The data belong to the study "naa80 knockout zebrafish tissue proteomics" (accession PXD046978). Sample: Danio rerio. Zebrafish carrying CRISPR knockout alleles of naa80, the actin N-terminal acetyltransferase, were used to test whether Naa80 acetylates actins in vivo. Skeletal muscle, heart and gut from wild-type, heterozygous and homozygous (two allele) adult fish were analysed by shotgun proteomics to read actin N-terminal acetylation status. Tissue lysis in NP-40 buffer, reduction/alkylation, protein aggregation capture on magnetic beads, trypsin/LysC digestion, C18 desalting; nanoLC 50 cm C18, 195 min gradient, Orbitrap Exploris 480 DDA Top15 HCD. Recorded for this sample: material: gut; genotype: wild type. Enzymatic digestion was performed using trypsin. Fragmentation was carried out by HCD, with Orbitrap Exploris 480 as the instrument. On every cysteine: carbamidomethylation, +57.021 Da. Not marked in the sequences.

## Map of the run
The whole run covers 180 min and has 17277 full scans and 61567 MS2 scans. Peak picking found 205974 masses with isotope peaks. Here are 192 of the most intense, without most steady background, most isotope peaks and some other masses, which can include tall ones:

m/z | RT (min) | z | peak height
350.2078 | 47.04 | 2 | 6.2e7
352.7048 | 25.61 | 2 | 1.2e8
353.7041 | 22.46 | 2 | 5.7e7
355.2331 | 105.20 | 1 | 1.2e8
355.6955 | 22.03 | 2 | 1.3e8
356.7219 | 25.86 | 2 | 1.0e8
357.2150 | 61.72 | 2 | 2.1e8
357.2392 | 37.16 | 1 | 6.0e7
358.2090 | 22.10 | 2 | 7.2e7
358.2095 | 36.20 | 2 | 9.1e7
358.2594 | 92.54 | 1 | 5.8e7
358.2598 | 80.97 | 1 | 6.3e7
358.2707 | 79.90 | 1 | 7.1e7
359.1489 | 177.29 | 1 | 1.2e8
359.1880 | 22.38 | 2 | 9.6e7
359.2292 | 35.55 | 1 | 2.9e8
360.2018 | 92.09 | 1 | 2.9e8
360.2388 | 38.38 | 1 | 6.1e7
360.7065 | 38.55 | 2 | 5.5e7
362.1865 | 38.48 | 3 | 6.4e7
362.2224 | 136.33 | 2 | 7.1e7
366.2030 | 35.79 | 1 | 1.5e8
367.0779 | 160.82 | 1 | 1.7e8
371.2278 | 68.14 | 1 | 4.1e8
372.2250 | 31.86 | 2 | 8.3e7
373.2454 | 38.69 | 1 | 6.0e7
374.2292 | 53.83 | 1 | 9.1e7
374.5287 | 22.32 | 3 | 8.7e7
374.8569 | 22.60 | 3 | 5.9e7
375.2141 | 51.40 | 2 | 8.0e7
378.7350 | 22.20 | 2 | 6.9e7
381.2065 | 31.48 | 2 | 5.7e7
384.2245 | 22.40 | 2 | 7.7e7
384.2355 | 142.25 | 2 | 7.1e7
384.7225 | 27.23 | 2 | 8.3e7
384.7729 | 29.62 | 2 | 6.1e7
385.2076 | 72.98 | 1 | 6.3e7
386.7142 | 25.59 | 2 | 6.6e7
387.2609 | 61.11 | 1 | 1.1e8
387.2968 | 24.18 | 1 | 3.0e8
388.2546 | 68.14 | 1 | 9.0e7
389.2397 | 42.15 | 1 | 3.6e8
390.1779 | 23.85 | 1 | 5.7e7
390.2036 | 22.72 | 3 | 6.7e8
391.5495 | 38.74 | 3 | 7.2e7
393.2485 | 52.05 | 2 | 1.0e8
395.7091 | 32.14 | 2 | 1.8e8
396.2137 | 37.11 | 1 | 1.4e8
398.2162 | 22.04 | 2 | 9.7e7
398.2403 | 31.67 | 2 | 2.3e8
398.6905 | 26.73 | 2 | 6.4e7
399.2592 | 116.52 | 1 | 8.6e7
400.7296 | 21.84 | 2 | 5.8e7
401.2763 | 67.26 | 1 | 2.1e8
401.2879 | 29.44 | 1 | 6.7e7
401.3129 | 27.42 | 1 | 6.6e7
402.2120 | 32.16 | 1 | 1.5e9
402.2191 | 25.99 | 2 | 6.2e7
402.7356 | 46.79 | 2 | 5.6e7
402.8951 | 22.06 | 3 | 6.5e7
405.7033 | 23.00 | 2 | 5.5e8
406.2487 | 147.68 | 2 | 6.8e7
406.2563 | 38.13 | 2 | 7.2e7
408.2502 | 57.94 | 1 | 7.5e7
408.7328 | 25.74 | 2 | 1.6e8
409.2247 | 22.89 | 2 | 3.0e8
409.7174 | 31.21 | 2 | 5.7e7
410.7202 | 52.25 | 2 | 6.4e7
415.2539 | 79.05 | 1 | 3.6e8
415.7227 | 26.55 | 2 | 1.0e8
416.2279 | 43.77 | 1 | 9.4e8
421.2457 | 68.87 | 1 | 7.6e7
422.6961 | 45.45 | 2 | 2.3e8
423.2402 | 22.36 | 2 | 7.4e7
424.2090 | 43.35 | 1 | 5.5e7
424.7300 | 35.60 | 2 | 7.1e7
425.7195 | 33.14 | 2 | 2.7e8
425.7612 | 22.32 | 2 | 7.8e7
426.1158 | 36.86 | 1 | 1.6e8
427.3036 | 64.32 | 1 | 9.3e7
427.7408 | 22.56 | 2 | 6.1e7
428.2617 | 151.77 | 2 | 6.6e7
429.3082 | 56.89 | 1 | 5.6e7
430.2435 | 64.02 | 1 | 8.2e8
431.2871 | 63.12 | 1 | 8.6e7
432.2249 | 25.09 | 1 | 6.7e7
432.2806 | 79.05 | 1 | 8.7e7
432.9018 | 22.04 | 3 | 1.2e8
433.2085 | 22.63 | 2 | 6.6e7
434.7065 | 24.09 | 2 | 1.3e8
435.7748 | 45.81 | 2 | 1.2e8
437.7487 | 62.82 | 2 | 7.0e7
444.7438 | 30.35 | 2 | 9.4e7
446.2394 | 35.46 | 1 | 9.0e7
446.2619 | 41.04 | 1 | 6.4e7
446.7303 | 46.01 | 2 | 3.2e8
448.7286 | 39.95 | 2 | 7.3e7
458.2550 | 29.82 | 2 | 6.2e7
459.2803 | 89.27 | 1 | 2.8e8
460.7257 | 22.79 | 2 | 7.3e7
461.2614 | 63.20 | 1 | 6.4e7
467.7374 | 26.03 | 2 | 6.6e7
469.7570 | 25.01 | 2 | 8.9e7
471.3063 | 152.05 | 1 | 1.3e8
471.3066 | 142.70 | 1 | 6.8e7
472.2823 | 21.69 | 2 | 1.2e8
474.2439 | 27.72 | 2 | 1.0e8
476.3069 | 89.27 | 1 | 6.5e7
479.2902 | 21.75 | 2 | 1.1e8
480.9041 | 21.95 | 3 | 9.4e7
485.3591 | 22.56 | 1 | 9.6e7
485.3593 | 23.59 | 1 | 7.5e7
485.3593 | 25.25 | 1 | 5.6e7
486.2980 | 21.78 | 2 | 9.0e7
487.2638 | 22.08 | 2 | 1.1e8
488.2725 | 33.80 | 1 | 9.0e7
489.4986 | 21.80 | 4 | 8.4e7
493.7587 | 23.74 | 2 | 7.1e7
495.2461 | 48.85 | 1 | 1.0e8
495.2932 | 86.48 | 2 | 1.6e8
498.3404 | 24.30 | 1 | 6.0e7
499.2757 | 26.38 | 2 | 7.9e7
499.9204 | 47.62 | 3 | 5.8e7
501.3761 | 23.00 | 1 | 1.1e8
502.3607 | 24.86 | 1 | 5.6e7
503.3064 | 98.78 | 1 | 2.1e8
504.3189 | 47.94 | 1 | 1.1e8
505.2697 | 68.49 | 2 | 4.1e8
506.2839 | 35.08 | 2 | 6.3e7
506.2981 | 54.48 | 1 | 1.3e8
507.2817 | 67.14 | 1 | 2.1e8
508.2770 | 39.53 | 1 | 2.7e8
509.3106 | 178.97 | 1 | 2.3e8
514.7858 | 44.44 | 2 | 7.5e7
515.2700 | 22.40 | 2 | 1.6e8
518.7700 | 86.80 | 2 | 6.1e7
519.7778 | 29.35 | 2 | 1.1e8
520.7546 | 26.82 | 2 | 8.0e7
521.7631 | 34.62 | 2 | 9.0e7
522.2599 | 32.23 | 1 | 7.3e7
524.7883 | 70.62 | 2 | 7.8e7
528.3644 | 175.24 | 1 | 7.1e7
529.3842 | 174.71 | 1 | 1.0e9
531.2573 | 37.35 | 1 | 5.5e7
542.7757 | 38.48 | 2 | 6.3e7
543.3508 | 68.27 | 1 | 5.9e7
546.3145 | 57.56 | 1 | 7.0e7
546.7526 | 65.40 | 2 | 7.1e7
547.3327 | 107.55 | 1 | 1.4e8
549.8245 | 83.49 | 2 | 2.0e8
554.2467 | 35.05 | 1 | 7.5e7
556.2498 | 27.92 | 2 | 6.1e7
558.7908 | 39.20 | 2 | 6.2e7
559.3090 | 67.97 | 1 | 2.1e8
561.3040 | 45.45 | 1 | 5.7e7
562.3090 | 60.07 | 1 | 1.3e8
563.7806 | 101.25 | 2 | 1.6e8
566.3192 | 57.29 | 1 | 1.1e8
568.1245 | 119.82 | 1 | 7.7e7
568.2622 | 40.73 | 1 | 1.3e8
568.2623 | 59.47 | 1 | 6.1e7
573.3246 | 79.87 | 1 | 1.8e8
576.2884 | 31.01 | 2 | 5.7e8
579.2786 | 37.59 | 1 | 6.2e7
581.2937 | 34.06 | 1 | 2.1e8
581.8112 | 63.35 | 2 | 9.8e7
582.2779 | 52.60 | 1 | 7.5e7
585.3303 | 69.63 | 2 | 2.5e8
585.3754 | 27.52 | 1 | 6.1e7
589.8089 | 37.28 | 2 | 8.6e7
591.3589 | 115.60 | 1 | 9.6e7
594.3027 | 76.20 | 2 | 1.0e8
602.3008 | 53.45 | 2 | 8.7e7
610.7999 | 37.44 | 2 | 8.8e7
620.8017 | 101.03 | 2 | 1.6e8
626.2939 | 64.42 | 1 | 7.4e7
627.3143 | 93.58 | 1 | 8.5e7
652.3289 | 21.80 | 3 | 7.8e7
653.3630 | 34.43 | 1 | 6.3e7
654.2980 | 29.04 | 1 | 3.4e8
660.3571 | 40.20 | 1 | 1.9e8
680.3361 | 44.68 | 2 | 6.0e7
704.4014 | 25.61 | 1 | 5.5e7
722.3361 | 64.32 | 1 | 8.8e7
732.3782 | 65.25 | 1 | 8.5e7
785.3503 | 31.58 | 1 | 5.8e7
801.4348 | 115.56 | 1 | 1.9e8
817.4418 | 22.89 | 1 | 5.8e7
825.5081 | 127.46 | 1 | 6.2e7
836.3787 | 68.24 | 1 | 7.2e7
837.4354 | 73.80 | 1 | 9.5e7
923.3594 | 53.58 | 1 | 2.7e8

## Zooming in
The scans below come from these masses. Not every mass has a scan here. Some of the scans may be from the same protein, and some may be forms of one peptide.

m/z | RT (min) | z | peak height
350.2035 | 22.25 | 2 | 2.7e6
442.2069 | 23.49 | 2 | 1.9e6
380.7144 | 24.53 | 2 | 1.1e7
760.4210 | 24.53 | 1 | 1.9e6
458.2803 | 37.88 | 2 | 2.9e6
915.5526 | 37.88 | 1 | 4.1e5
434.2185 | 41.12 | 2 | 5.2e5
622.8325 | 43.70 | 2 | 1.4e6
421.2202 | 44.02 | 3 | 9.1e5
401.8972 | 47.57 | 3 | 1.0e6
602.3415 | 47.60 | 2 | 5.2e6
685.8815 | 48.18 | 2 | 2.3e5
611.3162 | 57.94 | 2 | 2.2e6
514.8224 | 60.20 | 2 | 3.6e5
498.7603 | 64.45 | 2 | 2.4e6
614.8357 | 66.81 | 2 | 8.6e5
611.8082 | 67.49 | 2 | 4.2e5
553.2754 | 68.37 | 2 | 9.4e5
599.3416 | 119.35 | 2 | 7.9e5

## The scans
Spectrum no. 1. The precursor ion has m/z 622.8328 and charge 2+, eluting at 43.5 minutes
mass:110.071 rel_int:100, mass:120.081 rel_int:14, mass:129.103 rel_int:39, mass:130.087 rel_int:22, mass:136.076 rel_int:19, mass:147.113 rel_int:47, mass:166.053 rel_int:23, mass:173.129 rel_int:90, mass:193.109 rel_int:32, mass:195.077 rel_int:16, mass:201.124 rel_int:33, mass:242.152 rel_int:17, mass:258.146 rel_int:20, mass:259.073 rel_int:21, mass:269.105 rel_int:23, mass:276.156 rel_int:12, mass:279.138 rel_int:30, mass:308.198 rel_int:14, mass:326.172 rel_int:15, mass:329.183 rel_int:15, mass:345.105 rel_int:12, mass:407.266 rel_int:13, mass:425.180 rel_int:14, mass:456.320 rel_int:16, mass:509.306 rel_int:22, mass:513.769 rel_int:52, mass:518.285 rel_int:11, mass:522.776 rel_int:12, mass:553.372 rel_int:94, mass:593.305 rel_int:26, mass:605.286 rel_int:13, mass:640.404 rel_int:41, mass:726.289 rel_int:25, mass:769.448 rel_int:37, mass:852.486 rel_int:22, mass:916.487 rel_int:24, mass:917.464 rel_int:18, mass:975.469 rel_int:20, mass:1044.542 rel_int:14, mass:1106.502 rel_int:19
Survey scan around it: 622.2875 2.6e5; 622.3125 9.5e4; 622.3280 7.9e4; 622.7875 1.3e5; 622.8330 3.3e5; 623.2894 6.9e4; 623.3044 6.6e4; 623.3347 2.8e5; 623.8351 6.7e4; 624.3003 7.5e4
Putative IDs:
#1 SIQM[+15.9949]ESPPLVK | 99%
Ion assignments: 129.103 y1-H2O; 130.087 y1-NH3; 147.113 y1; 173.129 a2; 201.124 b2; 242.152 internal IQ; 308.198 internal PPL; 329.183 b3; 407.266 internal PPLV; 456.320 y4; 513.769 y9-H2O++; 522.776 y9++; 553.372 y5; 640.404 y6; 769.448 y7; 852.486 y8-CH4SO; 916.487 y8; 1044.542 y9

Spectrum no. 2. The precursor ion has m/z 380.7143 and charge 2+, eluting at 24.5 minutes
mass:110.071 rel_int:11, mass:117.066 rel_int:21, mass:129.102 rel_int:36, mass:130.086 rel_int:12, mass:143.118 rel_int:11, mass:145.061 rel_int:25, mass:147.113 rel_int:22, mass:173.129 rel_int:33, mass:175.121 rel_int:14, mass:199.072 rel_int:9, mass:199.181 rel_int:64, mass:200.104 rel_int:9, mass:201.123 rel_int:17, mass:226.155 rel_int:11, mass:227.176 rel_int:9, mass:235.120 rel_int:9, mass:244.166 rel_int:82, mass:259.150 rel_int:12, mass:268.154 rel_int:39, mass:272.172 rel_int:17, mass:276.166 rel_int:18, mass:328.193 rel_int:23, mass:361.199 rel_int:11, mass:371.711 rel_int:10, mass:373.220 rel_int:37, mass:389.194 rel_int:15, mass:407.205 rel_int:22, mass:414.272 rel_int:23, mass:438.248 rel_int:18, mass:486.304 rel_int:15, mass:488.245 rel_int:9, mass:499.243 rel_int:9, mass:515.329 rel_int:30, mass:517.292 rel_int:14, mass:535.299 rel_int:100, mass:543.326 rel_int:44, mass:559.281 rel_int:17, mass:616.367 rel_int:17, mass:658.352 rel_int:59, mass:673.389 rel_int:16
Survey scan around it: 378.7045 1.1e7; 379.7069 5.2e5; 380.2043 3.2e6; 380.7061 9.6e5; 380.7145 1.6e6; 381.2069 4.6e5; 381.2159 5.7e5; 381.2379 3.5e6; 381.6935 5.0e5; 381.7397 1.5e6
Putative IDs:
#1 SGTTGLPK | 99%
Ion assignments: 117.066 a2; 129.102 y1-H2O; 130.086 y1-NH3; 145.061 b2; 147.113 y1; 226.155 y2-H2O; 244.166 y2; 328.193 y7-H2O++; 371.711 precursor-H2O++; 414.272 y4; 616.367 y6; 673.389 y7

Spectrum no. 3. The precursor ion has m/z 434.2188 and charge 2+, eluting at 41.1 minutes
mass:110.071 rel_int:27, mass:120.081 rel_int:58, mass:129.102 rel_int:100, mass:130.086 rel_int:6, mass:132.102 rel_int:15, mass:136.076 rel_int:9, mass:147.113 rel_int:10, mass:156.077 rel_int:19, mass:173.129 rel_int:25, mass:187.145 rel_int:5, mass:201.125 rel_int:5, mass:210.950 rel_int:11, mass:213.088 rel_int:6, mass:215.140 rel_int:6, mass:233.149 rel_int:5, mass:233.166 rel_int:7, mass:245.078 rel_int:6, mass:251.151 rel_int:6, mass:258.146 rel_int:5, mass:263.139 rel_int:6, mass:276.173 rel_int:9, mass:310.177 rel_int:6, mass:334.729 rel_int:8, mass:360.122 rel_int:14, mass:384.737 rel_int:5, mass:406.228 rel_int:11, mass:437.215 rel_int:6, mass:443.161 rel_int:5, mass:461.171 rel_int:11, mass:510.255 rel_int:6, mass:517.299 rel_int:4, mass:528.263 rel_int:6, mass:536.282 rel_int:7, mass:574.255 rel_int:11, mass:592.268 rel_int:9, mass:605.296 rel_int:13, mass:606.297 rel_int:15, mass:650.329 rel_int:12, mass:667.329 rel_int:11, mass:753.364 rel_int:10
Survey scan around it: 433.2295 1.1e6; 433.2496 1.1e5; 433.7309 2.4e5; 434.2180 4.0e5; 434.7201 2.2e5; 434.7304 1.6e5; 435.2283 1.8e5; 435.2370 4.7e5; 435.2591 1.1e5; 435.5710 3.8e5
Putative IDs:
#1 FKPDM[+15.9949]TL | 35%
Ion assignments: 120.081 imm F; 132.102 y1; 215.140 y2-H2O; 233.149 y2; 276.173 b2; 360.122 internal PDM[+15.9949]; 461.171 internal PDM[+15.9949]T; 528.263 y5-CH4SO; 574.255 y5-H2O; 592.268 y5

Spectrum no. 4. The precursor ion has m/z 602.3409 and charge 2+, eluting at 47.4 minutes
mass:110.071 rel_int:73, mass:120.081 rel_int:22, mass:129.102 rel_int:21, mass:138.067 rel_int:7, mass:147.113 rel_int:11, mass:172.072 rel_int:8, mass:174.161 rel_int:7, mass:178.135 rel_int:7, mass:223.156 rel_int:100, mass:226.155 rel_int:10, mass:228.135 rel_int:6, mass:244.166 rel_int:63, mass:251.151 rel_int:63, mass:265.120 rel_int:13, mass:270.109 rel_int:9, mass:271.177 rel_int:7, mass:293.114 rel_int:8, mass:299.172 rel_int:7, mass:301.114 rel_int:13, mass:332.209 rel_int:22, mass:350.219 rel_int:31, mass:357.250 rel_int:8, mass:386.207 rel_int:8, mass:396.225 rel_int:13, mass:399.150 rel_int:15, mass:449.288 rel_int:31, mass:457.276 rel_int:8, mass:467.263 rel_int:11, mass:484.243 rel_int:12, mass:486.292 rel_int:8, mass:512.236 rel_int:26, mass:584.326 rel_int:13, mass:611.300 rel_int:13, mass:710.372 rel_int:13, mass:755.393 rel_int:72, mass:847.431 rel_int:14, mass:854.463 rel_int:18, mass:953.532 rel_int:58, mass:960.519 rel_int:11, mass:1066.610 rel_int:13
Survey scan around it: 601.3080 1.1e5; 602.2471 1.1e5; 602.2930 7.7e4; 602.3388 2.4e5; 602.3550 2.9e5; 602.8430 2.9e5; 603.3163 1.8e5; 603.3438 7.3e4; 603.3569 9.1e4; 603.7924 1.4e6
Putative IDs:
#1 HIVVPGDELPK | 99%
Ion assignments: 110.071 imm H; 129.102 y1-H2O; 147.113 y1; 223.156 a2; 226.155 y2-H2O; 244.166 y2; 251.151 b2; 270.109 internal PGD; 332.209 b3-H2O; 350.219 b3; 357.250 y3; 399.150 internal PGDE; 449.288 b4; 486.292 y4; 512.236 internal PGDEL; 755.393 y7; 847.431 b8; 854.463 y8; 953.532 y9; 960.519 b9; 1066.610 y10

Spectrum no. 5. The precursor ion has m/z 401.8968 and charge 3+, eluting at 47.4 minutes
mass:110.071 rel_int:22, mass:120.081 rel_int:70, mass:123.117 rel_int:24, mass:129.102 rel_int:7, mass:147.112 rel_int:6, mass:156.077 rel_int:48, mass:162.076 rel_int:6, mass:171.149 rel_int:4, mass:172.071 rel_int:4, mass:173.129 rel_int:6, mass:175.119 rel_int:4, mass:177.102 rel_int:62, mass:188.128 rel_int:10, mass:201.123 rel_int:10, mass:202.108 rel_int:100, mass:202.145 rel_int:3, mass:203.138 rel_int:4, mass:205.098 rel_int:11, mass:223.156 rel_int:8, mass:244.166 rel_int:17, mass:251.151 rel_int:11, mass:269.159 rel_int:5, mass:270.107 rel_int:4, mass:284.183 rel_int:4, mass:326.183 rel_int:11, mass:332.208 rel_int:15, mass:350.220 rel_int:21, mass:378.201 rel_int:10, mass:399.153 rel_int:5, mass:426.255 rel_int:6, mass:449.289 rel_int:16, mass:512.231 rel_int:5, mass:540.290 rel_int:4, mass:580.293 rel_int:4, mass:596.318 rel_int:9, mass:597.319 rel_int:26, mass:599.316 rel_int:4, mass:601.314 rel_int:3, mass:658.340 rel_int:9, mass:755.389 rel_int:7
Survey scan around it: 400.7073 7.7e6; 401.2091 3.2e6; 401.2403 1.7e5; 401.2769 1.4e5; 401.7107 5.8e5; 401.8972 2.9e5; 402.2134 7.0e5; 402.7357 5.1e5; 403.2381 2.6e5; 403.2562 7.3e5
The same neutral mass as scan 4, at another charge and at about the same time. Recurring here: that scan's b2, b3, b4, y1, y2 and y7.
Putative IDs:
#1 HIVVPGDELPK | 99%
Ion assignments: 110.071 imm H; 129.102 y1-H2O; 147.112 y1; 223.156 a2; 244.166 y2; 251.151 b2; 270.107 internal PGD; 332.208 b3-H2O; 350.220 b3; 378.201 y7++; 399.153 internal PGDE; 449.289 b4; 601.314 y5; 658.340 y6; 755.389 y7

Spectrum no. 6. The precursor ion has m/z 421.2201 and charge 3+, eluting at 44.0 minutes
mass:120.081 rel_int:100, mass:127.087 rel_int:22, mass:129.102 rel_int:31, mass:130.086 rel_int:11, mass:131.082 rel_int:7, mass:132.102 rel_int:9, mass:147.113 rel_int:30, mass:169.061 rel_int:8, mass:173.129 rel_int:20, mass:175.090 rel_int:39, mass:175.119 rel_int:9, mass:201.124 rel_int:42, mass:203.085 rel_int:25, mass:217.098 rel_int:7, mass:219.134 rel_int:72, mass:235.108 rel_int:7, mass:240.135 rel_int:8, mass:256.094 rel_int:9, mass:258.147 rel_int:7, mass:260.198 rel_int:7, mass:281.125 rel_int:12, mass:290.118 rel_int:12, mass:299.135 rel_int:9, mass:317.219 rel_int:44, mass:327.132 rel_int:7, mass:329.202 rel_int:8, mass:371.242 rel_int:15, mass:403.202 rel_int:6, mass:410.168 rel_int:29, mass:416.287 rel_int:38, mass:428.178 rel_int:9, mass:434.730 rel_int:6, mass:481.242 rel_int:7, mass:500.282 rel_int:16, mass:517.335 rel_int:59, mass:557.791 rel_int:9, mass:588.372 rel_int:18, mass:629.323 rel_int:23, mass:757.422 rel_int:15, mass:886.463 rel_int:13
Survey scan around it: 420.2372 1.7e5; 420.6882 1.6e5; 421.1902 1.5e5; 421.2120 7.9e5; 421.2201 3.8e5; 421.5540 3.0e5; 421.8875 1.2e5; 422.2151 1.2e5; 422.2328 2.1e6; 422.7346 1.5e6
Putative IDs:
#1 FDIEKEEPVR | 99%
Ion assignments: 120.081 imm F; 175.119 y1; 235.108 a2; 371.242 y3; 434.730 y7-H2O++; 500.282 y4; 557.791 y9++; 629.323 y5; 757.422 y6; 886.463 y7

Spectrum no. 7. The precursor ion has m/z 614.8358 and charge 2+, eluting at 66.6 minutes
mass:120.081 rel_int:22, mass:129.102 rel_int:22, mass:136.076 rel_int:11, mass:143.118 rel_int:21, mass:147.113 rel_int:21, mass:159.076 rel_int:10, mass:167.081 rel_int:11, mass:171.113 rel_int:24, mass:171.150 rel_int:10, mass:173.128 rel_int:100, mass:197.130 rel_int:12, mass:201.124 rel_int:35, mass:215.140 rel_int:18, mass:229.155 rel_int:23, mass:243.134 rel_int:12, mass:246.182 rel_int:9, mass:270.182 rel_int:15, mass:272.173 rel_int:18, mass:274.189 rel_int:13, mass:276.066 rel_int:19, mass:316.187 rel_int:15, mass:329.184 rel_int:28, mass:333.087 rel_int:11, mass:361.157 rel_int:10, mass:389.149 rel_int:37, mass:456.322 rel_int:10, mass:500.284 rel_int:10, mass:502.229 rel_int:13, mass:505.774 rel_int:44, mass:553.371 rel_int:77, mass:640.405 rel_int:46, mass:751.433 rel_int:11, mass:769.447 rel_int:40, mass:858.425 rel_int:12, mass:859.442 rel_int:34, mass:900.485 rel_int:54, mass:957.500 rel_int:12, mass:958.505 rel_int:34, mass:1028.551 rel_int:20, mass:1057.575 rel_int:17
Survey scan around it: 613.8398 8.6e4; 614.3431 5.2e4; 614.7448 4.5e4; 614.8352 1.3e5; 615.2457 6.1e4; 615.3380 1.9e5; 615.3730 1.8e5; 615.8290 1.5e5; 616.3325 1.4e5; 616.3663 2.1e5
Relative to scan 1, the neutral mass is about 15.99 Da lighter. Recurring here: that scan's b2, b3, y1, y4, y5, y6 and y7. Shifted by that mass: scan 1's y8 to 900.485, y9 to 1028.551.
Putative IDs:
#1 SIQMESPPLVK | 99%
Ion assignments: 129.102 y1-H2O; 147.113 y1; 173.128 a2; 201.124 b2; 229.155 y2-NH3; 246.182 y2; 329.184 b3; 389.149 internal QME; 456.322 y4; 505.774 y9-H2O++; 553.371 y5; 640.405 y6; 751.433 y7-H2O; 769.447 y7; 900.485 y8; 1028.551 y9

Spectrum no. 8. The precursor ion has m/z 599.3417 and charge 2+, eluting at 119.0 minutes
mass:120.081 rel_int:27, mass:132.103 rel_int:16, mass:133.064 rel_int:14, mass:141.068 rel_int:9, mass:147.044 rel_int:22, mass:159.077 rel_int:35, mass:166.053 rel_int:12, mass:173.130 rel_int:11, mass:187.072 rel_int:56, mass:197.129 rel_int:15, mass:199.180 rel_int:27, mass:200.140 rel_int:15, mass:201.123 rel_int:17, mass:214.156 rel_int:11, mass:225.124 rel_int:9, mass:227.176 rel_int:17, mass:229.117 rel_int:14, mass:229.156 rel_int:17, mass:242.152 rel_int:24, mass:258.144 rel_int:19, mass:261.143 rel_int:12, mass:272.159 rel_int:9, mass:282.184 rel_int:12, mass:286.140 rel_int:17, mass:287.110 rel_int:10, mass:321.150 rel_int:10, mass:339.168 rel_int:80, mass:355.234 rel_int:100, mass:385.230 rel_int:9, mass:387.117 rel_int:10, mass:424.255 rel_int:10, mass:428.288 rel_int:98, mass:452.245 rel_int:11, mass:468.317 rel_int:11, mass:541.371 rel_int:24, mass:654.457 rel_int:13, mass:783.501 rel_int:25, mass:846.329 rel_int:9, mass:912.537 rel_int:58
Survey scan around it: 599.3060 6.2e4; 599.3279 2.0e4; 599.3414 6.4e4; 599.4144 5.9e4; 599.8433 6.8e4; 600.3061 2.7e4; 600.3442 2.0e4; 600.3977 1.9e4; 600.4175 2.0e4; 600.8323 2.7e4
Putative IDs:
#1 DAVEEILPALK | 99%
Ion assignments: 159.077 a2; 187.072 b2; 258.144 a3; 282.184 internal LPA; 286.140 b3; 428.288 y4; 541.371 y5; 654.457 y6; 783.501 y7; 912.537 y8

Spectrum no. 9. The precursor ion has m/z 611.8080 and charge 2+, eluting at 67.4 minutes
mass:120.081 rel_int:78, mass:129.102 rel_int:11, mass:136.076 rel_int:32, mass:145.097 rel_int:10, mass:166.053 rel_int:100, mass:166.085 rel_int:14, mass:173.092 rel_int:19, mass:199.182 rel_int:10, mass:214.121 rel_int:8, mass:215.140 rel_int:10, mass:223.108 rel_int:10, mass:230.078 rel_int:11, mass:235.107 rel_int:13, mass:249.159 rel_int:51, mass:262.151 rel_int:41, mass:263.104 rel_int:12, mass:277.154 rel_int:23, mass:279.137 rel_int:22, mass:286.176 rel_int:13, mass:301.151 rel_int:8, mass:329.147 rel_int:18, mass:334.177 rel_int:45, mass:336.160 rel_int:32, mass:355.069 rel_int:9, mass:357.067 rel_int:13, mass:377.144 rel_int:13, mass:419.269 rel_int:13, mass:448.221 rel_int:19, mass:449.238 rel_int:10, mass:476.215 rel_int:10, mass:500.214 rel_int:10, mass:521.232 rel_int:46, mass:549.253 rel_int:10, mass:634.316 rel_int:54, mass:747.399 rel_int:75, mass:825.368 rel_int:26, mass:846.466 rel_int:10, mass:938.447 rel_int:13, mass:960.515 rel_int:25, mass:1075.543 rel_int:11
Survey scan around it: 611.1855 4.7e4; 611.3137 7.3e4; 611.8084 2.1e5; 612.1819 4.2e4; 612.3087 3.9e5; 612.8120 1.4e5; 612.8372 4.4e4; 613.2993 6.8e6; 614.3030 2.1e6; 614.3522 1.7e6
Putative IDs:
#1 FN[+0.9840]GGVIIGSDSR | 99%
Ion assignments: 120.081 imm F; 214.121 internal GGV; 230.078 internal N[+0.9840]GG; 235.107 a2; 262.151 y2; 263.104 b2; 329.147 internal N[+0.9840]GGV; 377.144 b4; 448.221 a5; 476.215 b5; 521.232 y5; 634.316 y6; 747.399 y7; 846.466 y8; 960.515 y10; 1075.543 y11

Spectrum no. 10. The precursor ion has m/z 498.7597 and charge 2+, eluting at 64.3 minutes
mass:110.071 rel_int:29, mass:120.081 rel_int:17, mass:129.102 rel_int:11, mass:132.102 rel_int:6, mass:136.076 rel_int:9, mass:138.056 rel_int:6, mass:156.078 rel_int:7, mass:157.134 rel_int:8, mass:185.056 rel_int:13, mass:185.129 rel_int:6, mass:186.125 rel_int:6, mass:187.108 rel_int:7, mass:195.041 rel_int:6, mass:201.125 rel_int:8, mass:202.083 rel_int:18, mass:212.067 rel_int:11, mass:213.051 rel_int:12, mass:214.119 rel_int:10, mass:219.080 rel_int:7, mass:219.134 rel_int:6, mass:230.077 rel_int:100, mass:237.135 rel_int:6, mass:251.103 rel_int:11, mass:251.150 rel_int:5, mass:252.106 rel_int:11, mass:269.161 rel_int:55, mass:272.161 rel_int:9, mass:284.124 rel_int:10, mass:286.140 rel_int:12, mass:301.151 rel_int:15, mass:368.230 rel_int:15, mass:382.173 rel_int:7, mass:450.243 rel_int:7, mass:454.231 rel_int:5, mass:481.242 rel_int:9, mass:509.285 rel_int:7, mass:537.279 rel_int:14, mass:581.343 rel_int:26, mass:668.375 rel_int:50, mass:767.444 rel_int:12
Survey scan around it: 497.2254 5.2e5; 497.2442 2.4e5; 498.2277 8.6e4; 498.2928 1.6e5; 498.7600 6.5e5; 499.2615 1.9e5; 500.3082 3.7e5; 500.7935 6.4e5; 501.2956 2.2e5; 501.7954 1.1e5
Putative IDs:
#1 DNVSGGVVHL | 99%
Ion assignments: 110.071 imm H; 132.102 y1; 186.125 internal NV-CO; 187.108 internal VS; 202.083 a2; 212.067 b2-H2O; 213.051 b2-NH3; 214.119 internal NV; 230.077 b2; 237.135 internal VH; 251.150 y2-H2O; 269.161 y2; 301.151 a3; 368.230 y3; 581.343 y6; 668.375 y7; 767.444 y8

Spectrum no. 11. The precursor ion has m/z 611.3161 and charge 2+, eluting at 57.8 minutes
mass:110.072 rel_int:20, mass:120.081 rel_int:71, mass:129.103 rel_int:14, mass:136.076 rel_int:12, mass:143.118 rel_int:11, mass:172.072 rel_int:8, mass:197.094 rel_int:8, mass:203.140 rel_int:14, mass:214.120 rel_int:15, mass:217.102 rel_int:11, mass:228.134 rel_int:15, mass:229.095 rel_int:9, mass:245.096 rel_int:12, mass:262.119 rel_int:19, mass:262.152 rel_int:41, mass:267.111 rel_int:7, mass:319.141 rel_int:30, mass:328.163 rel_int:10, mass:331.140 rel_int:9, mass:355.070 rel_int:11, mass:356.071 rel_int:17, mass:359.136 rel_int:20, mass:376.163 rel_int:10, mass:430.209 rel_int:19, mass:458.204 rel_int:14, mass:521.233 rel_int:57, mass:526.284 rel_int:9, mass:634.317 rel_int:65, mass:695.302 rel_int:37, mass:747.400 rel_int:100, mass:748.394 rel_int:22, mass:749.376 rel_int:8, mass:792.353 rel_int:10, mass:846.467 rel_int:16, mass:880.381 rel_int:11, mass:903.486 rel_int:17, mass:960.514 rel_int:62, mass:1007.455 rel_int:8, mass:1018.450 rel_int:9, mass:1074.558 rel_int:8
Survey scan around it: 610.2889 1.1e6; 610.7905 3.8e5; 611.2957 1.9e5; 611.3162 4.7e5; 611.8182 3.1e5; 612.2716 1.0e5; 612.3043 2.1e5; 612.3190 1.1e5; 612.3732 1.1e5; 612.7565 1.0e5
Compared with scan 9, this peptide measures about 0.98 Da lighter. The peaks in common include that scan's y2, y5, y6, y7, y8 and y10. Moved by the same mass: that scan's b2 to 262.119, b4 to 376.163, y11 to 1074.558.
Putative IDs:
#1 FNGGVIIGSDSR | 99%
Ion assignments: 120.081 imm F; 172.072 internal NG; 214.120 internal GGV; 229.095 internal NGG; 245.096 b2-NH3; 262.119 b2; 262.152 y2; 319.141 b3; 328.163 internal NGGV; 359.136 b4-NH3; 376.163 b4; 458.204 b5-NH3; 521.233 y5; 634.317 y6; 747.400 y7; 846.467 y8; 903.486 y9; 960.514 y10; 1074.558 y11

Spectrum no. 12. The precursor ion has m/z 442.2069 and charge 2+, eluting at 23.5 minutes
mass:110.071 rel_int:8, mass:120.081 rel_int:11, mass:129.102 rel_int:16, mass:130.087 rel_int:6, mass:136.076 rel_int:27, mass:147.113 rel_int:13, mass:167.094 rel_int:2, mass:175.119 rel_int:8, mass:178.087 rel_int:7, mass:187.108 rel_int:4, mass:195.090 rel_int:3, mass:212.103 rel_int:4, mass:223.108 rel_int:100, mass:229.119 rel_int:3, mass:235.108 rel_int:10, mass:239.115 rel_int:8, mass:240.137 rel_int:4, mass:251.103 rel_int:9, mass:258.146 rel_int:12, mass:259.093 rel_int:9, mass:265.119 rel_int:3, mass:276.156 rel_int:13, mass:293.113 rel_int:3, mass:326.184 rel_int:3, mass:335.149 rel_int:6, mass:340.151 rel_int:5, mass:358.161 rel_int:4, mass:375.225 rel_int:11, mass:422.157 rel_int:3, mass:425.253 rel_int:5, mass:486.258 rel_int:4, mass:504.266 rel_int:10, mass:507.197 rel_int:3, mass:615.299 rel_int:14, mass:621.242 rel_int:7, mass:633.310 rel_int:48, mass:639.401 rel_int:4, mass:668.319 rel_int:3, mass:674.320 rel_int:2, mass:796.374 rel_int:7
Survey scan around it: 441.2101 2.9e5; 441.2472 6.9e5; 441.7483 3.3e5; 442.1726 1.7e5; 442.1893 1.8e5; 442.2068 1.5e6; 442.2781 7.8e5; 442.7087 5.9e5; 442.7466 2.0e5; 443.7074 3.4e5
Putative IDs:
#1 SYEEVEK | 99%
Ion assignments: 129.102 y1-H2O; 130.087 y1-NH3; 136.076 imm Y; 147.113 y1; 223.108 a2; 229.119 internal EV; 251.103 b2; 258.146 y2-H2O; 259.093 internal EE; 265.119 internal YE-CO; 276.156 y2; 293.113 internal YE; 340.151 internal EEV-H2O; 358.161 internal EEV; 375.225 y3; 422.157 internal YEE; 486.258 y4-H2O; 504.266 y4; 615.299 y5-H2O; 633.310 y5; 796.374 y6

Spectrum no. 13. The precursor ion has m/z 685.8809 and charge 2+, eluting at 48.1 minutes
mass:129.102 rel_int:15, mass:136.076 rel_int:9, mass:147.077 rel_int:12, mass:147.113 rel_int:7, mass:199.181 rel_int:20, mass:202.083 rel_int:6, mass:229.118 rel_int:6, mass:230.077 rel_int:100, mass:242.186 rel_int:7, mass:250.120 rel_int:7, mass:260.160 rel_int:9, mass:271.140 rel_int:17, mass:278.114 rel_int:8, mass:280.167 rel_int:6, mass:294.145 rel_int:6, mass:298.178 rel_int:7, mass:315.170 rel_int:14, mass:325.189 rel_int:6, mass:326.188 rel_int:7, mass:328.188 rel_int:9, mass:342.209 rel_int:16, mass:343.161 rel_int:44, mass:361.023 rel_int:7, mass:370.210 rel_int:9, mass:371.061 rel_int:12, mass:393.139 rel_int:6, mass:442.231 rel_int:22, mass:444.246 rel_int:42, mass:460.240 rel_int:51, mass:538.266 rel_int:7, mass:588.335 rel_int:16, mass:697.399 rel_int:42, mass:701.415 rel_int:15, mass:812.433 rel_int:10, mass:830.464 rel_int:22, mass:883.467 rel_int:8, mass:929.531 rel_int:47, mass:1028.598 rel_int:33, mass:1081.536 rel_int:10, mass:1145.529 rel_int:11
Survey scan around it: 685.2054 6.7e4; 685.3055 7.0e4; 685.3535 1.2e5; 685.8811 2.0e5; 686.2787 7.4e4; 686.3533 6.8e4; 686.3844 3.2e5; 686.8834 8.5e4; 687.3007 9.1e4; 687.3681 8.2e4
Putative IDs:
#1 DNIVVEIKPSEK | 99%
Ion assignments: 129.102 y1-H2O; 147.113 y1; 202.083 a2; 229.118 internal VE; 230.077 b2; 242.186 internal IK; 315.170 a3; 328.188 internal VVE; 342.209 y6-H2O++; 343.161 b3; 442.231 b4; 460.240 y4; 588.335 y5; 701.415 y6; 830.464 y7; 929.531 y8; 1028.598 y9

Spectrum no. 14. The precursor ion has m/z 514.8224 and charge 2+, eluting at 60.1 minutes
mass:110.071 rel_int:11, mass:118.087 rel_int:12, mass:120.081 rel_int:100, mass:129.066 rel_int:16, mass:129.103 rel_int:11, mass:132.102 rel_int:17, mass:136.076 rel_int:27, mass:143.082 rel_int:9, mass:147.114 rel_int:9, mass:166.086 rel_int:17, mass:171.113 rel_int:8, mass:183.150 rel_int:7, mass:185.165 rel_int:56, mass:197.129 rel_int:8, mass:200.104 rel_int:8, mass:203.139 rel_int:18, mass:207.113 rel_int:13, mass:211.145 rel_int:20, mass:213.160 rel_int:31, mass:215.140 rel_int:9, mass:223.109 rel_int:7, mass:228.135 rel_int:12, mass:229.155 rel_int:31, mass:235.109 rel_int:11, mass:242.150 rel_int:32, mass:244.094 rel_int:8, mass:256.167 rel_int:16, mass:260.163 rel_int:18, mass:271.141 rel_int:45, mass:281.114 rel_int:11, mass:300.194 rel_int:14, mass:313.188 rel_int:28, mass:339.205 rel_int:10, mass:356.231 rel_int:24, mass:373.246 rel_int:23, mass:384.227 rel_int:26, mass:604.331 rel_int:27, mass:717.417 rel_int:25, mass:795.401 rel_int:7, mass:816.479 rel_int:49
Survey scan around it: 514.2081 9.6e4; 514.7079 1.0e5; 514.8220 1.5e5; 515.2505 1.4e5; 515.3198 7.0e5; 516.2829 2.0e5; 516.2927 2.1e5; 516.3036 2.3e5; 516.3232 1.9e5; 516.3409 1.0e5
Putative IDs:
#1 LVVITEAGVK | 80%
Ion assignments: 129.103 y1-H2O; 147.114 y1; 185.165 a2; 213.160 b2; 228.135 internal AGV; 229.155 y2-NH3; 356.231 y4-H2O; 604.331 y6; 717.417 y7; 816.479 y8

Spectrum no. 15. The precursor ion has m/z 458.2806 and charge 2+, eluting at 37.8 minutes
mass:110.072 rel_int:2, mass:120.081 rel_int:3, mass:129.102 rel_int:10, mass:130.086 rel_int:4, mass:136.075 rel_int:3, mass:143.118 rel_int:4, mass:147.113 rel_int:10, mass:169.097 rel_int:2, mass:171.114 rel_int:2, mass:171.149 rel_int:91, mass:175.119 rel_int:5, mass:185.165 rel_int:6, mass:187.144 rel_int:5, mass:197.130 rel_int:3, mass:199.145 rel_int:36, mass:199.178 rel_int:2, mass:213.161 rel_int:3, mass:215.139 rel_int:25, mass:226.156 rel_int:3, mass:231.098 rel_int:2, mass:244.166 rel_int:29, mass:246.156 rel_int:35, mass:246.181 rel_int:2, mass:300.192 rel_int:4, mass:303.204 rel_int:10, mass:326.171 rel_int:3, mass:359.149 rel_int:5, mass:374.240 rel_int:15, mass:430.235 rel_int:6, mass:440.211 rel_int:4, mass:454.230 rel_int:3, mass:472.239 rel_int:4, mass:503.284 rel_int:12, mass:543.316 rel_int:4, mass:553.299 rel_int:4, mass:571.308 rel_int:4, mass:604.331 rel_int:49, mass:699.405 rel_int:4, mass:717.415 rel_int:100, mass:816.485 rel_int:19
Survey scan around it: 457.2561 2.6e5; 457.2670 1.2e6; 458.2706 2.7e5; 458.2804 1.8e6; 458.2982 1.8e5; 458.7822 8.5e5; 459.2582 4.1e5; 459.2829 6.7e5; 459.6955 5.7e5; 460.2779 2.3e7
Putative IDs:
#1 VVITEAGVK | 99%
Ion assignments: 129.102 y1-H2O; 130.086 y1-NH3; 147.113 y1; 171.149 a2; 185.165 internal VI-CO; 187.144 internal IT-CO; 197.130 internal IT-H2O; 199.145 b2; 213.161 internal VI; 215.139 internal IT; 231.098 internal TE; 246.181 y2; 303.204 y3; 374.240 y4; 503.284 y5; 604.331 y6; 699.405 y7-H2O; 717.415 y7; 816.485 y8

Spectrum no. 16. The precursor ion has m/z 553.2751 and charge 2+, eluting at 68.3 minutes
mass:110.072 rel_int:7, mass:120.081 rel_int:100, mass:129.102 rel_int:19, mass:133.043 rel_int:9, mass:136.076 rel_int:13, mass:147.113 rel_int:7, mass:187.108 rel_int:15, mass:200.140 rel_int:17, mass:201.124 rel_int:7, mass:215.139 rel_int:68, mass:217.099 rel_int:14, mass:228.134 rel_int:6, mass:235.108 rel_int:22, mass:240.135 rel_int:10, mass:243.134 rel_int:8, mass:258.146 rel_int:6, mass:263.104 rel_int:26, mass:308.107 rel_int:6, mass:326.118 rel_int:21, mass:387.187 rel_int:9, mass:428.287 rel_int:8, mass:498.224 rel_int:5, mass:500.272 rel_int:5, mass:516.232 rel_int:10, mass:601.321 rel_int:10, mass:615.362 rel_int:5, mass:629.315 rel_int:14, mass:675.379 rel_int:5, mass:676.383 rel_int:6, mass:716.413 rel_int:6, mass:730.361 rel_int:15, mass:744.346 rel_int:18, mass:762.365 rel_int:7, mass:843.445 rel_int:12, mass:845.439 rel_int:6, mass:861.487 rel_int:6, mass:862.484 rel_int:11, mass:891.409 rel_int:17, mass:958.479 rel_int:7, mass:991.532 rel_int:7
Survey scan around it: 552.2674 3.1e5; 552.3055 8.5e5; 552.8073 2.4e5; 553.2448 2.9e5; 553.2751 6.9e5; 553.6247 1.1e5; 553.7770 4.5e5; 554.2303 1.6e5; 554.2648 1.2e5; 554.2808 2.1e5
Relative to scan 6, the neutral mass is about 156.10 Da lighter. Moved by the same mass: that scan's y3 to 215.139 (y2 here), y6 to 601.321 (y5 here), y7 to 730.361 (y6 here).
Putative IDs:
#1 FDIEKEEPV | 99%
Ion assignments: 120.081 imm F; 215.139 y2; 235.108 a2; 240.135 internal EK-H2O; 243.134 internal IE; 258.146 internal EK; 263.104 b2; 387.187 internal EKE; 500.272 internal IEKE; 516.232 internal EKEE; 601.321 y5; 730.361 y6; 744.346 b6-H2O; 762.365 b6; 843.445 y7; 891.409 b7; 958.479 y8

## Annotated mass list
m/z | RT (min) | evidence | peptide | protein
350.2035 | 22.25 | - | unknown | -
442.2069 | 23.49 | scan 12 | SYEEVEK | long-chain-fatty-acid--CoA ligase (Q5PRD9)
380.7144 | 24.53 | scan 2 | SGTTGLPK | long-chain-fatty-acid--CoA ligase (Q5PRD9)
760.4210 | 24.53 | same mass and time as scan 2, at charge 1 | SGTTGLPK | long-chain-fatty-acid--CoA ligase (Q5PRD9)
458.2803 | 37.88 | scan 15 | VVITEAGVK | psmb12
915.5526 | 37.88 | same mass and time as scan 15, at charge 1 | VVITEAGVK | psmb12
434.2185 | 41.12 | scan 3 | FKPDM[+15.9949]TL (only a guess) | psmb12, if the peptide is right
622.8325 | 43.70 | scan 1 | SIQM[+15.9949]ESPPLVK | psmb12
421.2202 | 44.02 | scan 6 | FDIEKEEPVR | long-chain-fatty-acid--CoA ligase (Q5PRD9)
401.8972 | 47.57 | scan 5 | HIVVPGDELPK | psmb12
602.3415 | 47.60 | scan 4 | HIVVPGDELPK | psmb12
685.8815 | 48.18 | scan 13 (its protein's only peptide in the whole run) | DNIVVEIKPSEK | bcam (rests on one peptide)
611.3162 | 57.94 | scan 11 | FNGGVIIGSDSR | psmb12
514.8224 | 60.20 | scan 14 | LVVITEAGVK (uncertain) | psmb12, if the peptide is right
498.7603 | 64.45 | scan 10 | DNVSGGVVHL | psmb12
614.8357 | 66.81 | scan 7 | SIQMESPPLVK | psmb12
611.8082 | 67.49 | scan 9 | FN[+0.9840]GGVIIGSDSR | psmb12
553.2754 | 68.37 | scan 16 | FDIEKEEPV | long-chain-fatty-acid--CoA ligase (Q5PRD9)
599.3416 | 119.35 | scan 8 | DAVEEILPALK | long-chain-fatty-acid--CoA ligase (Q5PRD9)

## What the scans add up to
- Scans 1, 4, 5, 7, 9, 10, 11 and 15: 5 peptides of Proteasome subunit beta (psmb12, Q9PUS6). These scans cover residues 24-35, 84-94 and 184-213 of its 217 residues. Scans 3 and 14 may belong here too.
- Scans 2, 6, 8, 12 and 16: 5 peptides of long-chain-fatty-acid--CoA ligase (zgc:101540, Q5PRD9). These scans cover residues 80-86, 163-173, 226-233 and 399-408 of its 620 residues.